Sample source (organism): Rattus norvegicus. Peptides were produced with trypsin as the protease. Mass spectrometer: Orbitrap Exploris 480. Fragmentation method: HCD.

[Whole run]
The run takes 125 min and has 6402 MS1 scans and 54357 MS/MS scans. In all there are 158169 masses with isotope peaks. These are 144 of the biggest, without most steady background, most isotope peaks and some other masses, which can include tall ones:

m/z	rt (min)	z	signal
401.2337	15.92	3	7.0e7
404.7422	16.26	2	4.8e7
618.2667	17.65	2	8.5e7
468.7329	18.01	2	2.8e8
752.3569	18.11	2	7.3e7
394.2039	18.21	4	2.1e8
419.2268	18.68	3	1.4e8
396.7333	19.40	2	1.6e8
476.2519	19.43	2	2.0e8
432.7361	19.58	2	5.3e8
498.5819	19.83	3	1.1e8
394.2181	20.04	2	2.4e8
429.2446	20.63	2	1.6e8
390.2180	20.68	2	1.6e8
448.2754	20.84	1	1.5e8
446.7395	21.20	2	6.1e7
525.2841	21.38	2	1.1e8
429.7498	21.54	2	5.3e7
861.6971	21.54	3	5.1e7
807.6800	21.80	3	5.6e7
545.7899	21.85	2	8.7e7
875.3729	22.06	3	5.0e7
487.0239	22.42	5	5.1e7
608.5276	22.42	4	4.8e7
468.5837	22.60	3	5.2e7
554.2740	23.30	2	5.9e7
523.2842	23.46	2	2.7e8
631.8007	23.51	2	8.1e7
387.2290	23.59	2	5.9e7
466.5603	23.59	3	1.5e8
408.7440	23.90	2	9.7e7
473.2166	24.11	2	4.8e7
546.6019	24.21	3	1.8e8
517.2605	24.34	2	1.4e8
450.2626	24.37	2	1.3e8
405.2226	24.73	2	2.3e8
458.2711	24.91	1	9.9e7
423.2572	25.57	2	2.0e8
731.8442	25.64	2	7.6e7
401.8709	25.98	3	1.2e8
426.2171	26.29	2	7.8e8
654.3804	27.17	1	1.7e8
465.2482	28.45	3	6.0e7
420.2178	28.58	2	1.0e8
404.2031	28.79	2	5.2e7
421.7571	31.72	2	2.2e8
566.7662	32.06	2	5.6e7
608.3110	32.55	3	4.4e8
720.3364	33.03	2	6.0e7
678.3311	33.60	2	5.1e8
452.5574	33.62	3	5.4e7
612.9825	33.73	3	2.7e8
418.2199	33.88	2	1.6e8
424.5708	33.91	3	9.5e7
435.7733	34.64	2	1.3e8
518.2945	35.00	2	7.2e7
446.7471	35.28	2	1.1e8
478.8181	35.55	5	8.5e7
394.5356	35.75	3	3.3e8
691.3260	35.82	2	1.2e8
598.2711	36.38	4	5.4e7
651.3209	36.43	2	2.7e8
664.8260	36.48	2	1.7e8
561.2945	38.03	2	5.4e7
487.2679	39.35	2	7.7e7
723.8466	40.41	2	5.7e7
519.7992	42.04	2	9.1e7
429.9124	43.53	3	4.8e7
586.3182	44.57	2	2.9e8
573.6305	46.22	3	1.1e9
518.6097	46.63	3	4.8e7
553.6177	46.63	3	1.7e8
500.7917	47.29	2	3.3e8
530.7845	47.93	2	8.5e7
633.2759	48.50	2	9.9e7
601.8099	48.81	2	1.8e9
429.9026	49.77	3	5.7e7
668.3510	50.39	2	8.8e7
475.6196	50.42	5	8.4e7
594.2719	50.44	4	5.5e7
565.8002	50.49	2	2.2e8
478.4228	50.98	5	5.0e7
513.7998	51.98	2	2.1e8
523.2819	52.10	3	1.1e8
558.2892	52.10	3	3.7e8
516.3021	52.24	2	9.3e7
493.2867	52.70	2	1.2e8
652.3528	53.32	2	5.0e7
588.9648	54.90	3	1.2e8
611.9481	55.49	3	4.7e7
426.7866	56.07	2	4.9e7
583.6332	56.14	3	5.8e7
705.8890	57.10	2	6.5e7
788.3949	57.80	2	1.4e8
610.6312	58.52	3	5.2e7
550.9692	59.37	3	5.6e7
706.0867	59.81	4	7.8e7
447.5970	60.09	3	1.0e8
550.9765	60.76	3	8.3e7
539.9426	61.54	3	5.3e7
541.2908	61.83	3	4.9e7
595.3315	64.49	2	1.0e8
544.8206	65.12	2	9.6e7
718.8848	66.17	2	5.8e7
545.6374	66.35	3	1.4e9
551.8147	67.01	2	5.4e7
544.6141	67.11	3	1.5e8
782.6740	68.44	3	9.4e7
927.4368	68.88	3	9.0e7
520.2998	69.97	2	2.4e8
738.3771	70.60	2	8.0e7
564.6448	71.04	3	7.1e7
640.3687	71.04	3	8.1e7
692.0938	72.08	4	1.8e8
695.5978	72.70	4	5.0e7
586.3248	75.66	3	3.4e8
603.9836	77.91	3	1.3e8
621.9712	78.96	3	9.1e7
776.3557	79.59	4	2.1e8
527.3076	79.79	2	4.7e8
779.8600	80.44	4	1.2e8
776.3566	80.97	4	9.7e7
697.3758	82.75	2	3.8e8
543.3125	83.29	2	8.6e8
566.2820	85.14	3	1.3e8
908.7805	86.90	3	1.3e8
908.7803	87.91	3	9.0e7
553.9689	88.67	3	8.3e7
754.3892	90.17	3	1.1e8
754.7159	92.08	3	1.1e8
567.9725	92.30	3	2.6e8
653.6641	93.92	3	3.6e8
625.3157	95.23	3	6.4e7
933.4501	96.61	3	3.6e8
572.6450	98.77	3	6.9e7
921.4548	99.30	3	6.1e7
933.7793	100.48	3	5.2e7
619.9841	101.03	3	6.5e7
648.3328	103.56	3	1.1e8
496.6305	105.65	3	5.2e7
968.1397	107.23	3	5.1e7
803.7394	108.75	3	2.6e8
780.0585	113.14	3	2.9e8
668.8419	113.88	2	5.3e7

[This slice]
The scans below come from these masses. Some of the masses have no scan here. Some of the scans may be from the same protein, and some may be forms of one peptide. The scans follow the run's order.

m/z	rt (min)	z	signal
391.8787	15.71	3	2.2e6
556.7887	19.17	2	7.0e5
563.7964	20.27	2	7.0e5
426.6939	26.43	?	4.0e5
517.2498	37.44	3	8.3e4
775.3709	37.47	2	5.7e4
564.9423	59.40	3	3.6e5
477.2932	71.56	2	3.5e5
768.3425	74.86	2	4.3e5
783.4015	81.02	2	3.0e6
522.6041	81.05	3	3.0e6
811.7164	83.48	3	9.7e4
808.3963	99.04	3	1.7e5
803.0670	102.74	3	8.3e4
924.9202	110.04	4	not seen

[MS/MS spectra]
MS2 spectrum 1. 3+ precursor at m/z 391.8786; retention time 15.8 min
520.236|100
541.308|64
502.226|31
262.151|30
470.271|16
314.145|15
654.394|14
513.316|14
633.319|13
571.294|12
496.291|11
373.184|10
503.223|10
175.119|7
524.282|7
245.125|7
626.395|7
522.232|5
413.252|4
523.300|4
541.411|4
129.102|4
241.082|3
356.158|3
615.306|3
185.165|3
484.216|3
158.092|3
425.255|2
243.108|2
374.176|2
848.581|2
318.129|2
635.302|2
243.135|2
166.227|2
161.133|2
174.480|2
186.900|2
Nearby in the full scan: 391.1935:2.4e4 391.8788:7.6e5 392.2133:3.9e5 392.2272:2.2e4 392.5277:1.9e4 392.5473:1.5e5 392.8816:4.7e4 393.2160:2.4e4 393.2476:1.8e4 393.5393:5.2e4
Assignments: {"y1 +R": 175.119, "y2 +S": 262.151, "y4 +EE": 520.236, "y5 +L": 633.319, "b4": 413.252, "b5 +G": 470.271, "b6 +A": 541.308, "b7 +L": 654.394, "y1-NH3": 158.092, "y2-NH3": 245.125, "y3-H2O": 373.184, "y4-H2O": 502.226, "y5-H2O": 615.306, "b6-H2O": 523.300, "b6-NH3": 524.282, "a6": 513.316, "a7": 626.395, "int(QGG)": 243.108, "int(LE)": 243.135, "int(QGGA)": 314.145}
Interpretation: KVQGGALEESR (confidence 0.99)

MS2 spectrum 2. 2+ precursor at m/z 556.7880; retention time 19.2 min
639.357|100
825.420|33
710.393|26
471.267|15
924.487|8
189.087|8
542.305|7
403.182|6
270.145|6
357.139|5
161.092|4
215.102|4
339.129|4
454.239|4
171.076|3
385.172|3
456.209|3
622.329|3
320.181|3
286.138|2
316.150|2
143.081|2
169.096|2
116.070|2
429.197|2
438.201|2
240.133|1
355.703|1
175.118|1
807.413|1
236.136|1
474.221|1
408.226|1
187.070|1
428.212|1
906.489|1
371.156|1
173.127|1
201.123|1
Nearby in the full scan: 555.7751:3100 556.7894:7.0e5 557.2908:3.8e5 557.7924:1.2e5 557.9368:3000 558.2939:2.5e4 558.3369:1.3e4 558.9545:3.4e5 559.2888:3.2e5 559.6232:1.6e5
Assignments: {"y1 +R": 175.118, "y5": 471.267, "y6 +A": 542.305, "y7 +P": 639.357, "y7++": 320.181, "y8 +A": 710.393, "y8++": 355.703, "y9 +D": 825.420, "y10 +V": 924.487, "b2 +ST": 189.087, "b4 +VD": 403.182, "b5 +A": 474.221, "y5-NH3": 454.239, "y7-NH3": 622.329, "y9-H2O": 807.413, "b2-H2O": 171.076, "b3-H2O": 270.145, "b4-H2O": 385.172, "b5-H2O": 456.209, "a2": 161.092, "int(AA)": 143.081, "int(AP)": 169.096, "int(TV-CO)": 173.127, "int(DA)": 187.070, "int(TV)": 201.123, "int(VD)": 215.102, "int(APA)": 240.133, "int(VDA)": 286.138, "int(TVD)": 316.150, "int(PAPAA)": 408.226}
Interpretation: STVDAPAPAAGR (confidence 0.99)

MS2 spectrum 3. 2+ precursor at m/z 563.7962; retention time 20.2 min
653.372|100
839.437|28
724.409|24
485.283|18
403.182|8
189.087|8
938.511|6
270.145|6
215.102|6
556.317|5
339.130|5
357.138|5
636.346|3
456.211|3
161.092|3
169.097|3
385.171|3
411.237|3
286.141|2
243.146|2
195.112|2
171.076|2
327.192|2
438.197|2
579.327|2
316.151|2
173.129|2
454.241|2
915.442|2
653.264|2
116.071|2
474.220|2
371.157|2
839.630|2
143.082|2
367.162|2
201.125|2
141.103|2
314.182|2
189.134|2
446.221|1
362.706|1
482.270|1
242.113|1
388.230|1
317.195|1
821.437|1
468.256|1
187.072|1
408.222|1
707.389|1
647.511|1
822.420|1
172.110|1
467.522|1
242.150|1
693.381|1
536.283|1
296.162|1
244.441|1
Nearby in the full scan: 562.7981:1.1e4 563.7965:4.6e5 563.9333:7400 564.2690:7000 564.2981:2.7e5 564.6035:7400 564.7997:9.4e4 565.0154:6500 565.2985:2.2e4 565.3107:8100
Relative to scan 2, this peptide measures about 14.02 Da heavier. Recurring here: that scan's b2, b4 and b5. Moved by the same mass, divided by the ion's charge: that scan's y1 to 189.134, y5 to 485.283, y6 to 556.317, y7 to 653.372, y7++ to 327.192.
Assignments: {"y1 +R[Methyl]": 189.134, "y3 +AG": 317.195, "y4 +A": 388.230, "y5 +P": 485.283, "y6 +A": 556.317, "y7 +P": 653.372, "y7++": 327.192, "y8 +A": 724.409, "y8++": 362.706, "y9 +D": 839.437, "y10 +V": 938.511, "b2 +ST": 189.087, "b4 +VD": 403.182, "b5 +A": 474.220, "y1-NH3": 172.110, "y5-NH3": 468.256, "y7-NH3": 636.346, "y8-NH3": 707.389, "y9-H2O": 821.437, "y9-NH3": 822.420, "b2-H2O": 171.076, "b3-H2O": 270.145, "b4-H2O": 385.171, "b5-H2O": 456.211, "a2": 161.092, "int(AP-CO)": 141.103, "int(AA)": 143.082, "int(AP)": 169.097, "int(TV-CO)": 173.129, "int(DA)": 187.072, "int(TV)": 201.125, "int(VD)": 215.102, "int(VDA)": 286.141, "int(TVD)": 316.151, "int(PAPAA)": 408.222}
Interpretation: STVDAPAPAAGR[Methyl] (confidence 0.90)

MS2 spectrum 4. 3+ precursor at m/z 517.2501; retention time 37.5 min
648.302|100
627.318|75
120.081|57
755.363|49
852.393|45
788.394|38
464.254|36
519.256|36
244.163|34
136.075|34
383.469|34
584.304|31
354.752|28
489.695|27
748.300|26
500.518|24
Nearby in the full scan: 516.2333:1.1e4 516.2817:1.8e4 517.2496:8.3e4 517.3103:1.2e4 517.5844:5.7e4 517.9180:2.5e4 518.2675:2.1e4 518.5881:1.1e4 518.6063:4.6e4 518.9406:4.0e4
Assignments: {"y2 +PK": 244.163, "y4 +M[Oxidation]Q": 519.256, "y5 +E": 648.302, "y7 +GF": 852.393, "b4": 464.254, "b5 +Y": 627.318, "b7 +AG": 755.363, "y5-CH4SO": 584.304, "y7-CH4SO": 788.394, "immonium F": 120.081, "immonium Y": 136.075}
Interpretation: KTFSYAGFEM[Oxidation]QPK (confidence 0.99)

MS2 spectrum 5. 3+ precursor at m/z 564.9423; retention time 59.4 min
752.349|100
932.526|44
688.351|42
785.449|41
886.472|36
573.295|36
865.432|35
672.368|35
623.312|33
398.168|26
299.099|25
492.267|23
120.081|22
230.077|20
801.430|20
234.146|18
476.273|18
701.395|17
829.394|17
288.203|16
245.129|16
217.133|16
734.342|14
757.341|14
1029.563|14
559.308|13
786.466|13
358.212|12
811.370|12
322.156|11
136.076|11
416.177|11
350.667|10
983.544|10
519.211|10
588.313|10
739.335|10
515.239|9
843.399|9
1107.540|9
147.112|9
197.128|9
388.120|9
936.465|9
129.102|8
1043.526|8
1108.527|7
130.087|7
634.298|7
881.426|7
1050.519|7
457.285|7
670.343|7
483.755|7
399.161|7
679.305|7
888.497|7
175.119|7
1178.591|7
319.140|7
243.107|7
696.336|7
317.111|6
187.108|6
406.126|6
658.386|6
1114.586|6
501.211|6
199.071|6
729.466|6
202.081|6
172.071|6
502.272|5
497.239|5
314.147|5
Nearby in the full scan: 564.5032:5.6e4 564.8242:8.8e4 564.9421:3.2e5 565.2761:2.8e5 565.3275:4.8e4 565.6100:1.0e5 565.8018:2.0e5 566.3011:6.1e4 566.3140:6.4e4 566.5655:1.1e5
Assignments: {"y1 +K": 147.112, "y2 +S": 234.146, "y4 +EL": 476.273, "y5 +M[Oxidation]": 623.312, "y6 +E": 752.349, "y7 +I": 865.432, "y8 +A": 936.465, "y10 +GG": 1050.519, "y11 +G": 1107.540, "y12 +A": 1178.591, "b2 +ND": 230.077, "b3 +S": 317.111, "b4 +V": 416.177, "b5 +V": 515.239, "b9": 757.341, "y1-H2O": 129.102, "y1-NH3": 130.087, "y5-CH4SO": 559.308, "y6-CH4SO": 688.351, "y6-H2O": 734.342, "y7-CH4SO": 801.430, "b3-H2O": 299.099, "b4-H2O": 398.168, "b5-H2O": 497.239, "b9-H2O": 739.335, "b10-NH3": 811.370, "a2": 202.081, "int(GGG)": 172.071, "int(AGGG)": 243.107, "int(EM[Oxidation]E-H2O)": 388.120, "int(EM[Oxidation]E)": 406.126, "int(IEM[Oxidation]E)": 519.211}
Interpretation: NDSVVAGGGAIEM[Oxidation]ELSK (confidence 0.99)
Likely co-fragmented peptide: FPGQLNADLR/2 at m/z 565.80, with y1 175.119, b2 245.129, y2 288.203, y5 588.313, y6 701.395, b8 843.399, y8 886.472

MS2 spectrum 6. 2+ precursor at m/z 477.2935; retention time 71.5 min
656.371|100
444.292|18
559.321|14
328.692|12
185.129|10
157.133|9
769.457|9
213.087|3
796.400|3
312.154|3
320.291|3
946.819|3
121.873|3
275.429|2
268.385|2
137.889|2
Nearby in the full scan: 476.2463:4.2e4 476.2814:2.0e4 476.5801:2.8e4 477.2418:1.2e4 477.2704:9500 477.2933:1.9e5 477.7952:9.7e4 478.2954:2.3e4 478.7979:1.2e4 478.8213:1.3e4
Assignments: {"y4": 444.292, "y5 +D": 559.321, "y6 +P": 656.371, "y6++": 328.692, "y7 +I": 769.457, "b2 +AL": 185.129, "a2": 157.133, "int(PD)": 213.087, "int(PDV)": 312.154}
Interpretation: ALIPDVLGR (confidence 0.99)

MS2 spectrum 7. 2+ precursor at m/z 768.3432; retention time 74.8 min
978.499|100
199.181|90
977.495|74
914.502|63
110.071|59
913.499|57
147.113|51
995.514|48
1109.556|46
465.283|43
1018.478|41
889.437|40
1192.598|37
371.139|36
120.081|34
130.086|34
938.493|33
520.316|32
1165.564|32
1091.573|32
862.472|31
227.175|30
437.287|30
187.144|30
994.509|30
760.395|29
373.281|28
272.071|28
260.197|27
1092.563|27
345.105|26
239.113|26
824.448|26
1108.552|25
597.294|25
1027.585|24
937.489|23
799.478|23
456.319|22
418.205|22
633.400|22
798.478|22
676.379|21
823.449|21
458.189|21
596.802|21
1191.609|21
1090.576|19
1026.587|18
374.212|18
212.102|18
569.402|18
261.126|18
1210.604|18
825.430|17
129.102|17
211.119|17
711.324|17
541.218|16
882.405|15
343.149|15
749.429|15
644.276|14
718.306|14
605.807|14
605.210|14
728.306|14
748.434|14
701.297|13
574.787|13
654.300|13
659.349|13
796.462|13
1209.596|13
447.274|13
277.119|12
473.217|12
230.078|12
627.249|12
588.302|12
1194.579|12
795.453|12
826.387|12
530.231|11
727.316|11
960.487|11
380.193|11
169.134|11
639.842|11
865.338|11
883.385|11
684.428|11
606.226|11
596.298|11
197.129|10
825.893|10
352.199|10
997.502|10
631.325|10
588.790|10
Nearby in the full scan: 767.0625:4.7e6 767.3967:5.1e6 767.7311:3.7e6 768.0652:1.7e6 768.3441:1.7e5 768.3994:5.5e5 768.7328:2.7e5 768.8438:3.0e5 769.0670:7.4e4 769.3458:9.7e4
Assignments: {"y4": 418.205, "y6 +QI": 659.349, "y7 +T": 760.395, "y8 +E": 889.437, "y9 +E": 1018.478, "b2 +C[Carbamidomethyl]Q[Ammonia-loss]": 272.071, "b3 +V": 371.139, "immonium F": 120.081}
Interpretation: C[Carbamidomethyl]Q[Ammonia-loss]VFEETQIGGER (confidence 0.40); else something unlisted (confidence 0.60)

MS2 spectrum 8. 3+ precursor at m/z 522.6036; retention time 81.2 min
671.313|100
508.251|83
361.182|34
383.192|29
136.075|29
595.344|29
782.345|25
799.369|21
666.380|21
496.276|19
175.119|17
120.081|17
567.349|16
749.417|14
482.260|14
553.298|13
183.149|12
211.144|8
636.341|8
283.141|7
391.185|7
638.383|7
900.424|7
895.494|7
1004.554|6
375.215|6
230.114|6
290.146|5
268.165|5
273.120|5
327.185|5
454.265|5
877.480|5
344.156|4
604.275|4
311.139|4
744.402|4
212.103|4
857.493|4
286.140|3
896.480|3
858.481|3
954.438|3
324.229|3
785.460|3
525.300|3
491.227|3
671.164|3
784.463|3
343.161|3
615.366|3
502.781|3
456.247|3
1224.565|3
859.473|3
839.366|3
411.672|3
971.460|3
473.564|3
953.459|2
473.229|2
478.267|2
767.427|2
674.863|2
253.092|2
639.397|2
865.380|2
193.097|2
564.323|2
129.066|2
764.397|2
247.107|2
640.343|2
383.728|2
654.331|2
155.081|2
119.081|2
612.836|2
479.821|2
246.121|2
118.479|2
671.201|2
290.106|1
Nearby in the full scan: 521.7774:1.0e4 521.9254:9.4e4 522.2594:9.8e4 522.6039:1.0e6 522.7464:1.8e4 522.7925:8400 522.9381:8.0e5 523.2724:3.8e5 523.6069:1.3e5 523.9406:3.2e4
Assignments: {"y1 +R": 175.119, "y2 +D": 290.146, "y3 +A": 361.182, "y4 +F": 508.251, "y5 +Y": 671.313, "y6 +Q": 799.369, "y7 +T": 900.424, "y8 +A": 971.460, "b2 +LP": 211.144, "b3 +I": 324.229, "b5 +GD": 496.276, "b6 +V": 595.344, "b7 +A": 666.380, "b8 +T": 767.427, "b9 +Q": 895.494, "y2-NH3": 273.120, "y3-NH3": 344.156, "y4-NH3": 491.227, "y6-NH3": 782.345, "y6-H2O++": 391.185, "y8-NH3": 954.438, "y11-H2O": 1224.565, "b5-H2O": 478.267, "b8-H2O": 749.417, "b9-H2O": 877.480, "a2": 183.149, "a6": 567.349, "a7": 638.383, "int(TQ-H2O)": 212.103, "int(TQ)": 230.114, "int(PIG)": 268.165, "int(YF-CO)": 283.141, "int(IGD)": 286.140, "int(YF)": 311.139, "int(GDVA)": 343.161, "int(PIGD)": 383.192, "int(PIGDV)": 482.260, "int(PIGDVA)": 553.298, "immonium F": 120.081, "immonium Y": 136.075}
Interpretation: LPIGDVATQYFADR (confidence 0.99)

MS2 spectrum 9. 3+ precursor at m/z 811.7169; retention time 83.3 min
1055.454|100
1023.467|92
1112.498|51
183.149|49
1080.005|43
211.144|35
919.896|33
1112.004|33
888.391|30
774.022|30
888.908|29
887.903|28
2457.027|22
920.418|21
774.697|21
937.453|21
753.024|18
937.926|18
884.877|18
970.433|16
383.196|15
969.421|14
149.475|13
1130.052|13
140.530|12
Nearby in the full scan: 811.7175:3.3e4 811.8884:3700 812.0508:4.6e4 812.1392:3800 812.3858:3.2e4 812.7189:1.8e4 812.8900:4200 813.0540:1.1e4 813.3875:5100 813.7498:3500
Assignments: {"y15++": 919.896, "y16++ +V": 969.421, "y18++ +GD": 1055.454, "y19++ +I": 1112.004, "y20+++ +P": 774.022, "b2 +LP": 211.144, "y15-CH4SO++": 887.903, "b17-NH3++": 970.433, "a2": 183.149, "y19++ iso1": 1112.498}
Interpretation: LPIGDVATQYFADRDM[Oxidation]FC[Propionamide]AGR (confidence 0.30); else something unlisted (confidence 0.70)

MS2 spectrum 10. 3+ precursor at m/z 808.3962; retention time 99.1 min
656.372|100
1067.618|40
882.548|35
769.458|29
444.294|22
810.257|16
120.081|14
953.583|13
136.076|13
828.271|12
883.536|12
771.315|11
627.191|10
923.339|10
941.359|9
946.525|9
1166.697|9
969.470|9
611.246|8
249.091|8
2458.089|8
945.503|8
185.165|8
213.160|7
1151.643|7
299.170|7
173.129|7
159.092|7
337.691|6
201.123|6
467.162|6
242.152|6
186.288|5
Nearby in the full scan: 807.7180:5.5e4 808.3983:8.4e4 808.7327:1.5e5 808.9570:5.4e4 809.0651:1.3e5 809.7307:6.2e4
Against scan 6, the neutral mass is about 1469.59 Da heavier. Shared peaks include scan 6's y4, y6 and y7.
Assignments: {"y4": 444.294, "y6 +PD": 656.372, "y7 +I": 769.458, "y8 +L": 882.548, "y9 +A": 953.583, "y10 +N": 1067.618, "y11 +V": 1166.697, "b2 +TM[Oxidation]": 249.091, "b4 +M[Oxidation]A": 467.162, "b5 +C[Carbamidomethyl]": 627.191, "b8 +GGS": 828.271, "b9 +I": 941.359, "b8-H2O": 810.257, "b9-H2O": 923.339, "int(SI-CO)": 173.129, "int(VL-CO)": 185.165, "int(SI)": 201.123, "int(VL)": 213.160, "int(IQ)": 242.152, "int(NAL)": 299.170}
Interpretation: TM[Oxidation]M[Oxidation]AC[Carbamidomethyl]GGSIQTSVNALIPDVLGR (confidence 0.99)

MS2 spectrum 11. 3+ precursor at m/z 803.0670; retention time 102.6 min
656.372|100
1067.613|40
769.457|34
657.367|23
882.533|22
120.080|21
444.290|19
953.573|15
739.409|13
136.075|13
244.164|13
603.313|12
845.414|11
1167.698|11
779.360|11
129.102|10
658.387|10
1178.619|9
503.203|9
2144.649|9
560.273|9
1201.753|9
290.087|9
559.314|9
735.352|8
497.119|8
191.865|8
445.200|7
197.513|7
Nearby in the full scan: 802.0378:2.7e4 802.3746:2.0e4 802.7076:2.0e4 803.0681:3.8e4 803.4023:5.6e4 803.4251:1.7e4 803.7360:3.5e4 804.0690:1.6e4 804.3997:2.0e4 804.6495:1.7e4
Assignments: {"y4": 444.290, "y5 +D": 559.314, "y6 +P": 656.372, "y7 +I": 769.457, "y8 +L": 882.533, "y9 +A": 953.573, "y10 +N": 1067.613}
Interpretation: TMM[Oxidation]AC[Carbamidomethyl]GGSIQTSVNALIPDVLGR (confidence 0.50); else TM[Oxidation]MAC[Carbamidomethyl]GGSIQTSVNALIPDVLGR (confidence 0.40)

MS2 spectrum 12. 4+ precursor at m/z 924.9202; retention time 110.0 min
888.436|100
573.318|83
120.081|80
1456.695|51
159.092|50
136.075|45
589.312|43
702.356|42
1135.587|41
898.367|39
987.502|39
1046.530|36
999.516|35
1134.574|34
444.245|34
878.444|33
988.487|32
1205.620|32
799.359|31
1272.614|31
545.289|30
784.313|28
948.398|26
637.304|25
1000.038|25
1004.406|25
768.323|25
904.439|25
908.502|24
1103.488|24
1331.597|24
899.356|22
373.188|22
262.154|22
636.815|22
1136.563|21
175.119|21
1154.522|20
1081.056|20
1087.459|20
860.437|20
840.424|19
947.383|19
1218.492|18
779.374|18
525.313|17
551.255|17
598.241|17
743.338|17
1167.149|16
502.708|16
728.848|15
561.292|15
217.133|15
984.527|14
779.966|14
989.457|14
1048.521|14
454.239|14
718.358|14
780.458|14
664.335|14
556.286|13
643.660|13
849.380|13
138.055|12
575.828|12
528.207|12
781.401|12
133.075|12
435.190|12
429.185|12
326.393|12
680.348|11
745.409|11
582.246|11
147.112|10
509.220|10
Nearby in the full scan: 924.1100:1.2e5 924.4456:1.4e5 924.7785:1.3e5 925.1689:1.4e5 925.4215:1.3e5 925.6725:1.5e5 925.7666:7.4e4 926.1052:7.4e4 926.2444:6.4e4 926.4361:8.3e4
Assignments: {"y1 +R": 175.119, "y5": 573.318, "y6 +E": 702.356, "y7 +W": 888.436, "y8 +V": 987.502, "y9 +F": 1134.574, "y10 +A": 1205.620, "b6": 598.241, "b7 +W": 784.313, "b8 +Y": 947.383, "b9 +G": 1004.406, "b9++": 502.708, "b10 +V": 1103.488, "b11 +D": 1218.492, "b12 +I": 1331.597, "y5-NH3": 556.286, "int(YGVD)": 435.190, "immonium F": 120.081, "immonium Y": 136.075, "immonium W": 159.092, "y9 iso1": 1135.587}
Interpretation: HAQGGM[Oxidation]WYGVDINNEDIADNFQAFVWEPAMVR (confidence 0.90)

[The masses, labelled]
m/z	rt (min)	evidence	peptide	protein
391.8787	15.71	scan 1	KVQGGALEESR	Cct7
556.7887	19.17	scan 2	STVDAPAPAAGR	Cct7
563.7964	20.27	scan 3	STVDAPAPAAGR[Methyl]	Cct7
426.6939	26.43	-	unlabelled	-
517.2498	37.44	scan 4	KTFSYAGFEM[Oxidation]QPK	Cct7
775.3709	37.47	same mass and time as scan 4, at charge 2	KTFSYAGFEM[Oxidation]QPK	Cct7
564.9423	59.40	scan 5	NDSVVAGGGAIEM[Oxidation]ELSK	Cct7
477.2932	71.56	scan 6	ALIPDVLGR	Cct7
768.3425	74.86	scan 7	C[Carbamidomethyl]Q[Ammonia-loss]VFEETQIGGER (only a guess)	Cct7, if the peptide is right
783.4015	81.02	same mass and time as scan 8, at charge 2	LPIGDVATQYFADR	Cct7
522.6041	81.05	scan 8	LPIGDVATQYFADR	Cct7
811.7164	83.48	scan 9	LPIGDVATQYFADRDM[Oxidation]FC[Propionamide]AGR (only a guess)	Cct7, if the peptide is right
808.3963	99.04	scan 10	TM[Oxidation]M[Oxidation]AC[Carbamidomethyl]GGSIQTSVNALIPDVLGR	Cct7
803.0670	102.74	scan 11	TMM[Oxidation]AC[Carbamidomethyl]GGSIQTSVNALIPDVLGR (site uncertain)	Cct7
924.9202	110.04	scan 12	HAQGGM[Oxidation]WYGVDINNEDIADNFQAFVWEPAMVR	Cct7

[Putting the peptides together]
- Scans 1, 2, 3, 4, 5, 6, 8, 10, 11 and 12: 8 peptides of T-complex protein 1 subunit eta (Cct7, A0A8I6AR12). These scans cover residues 199-209, 218-230, 293-306, 322-344, 402-418, 468-499 and 525-536 of its 544 residues. Scans 7 and 9 may belong here too.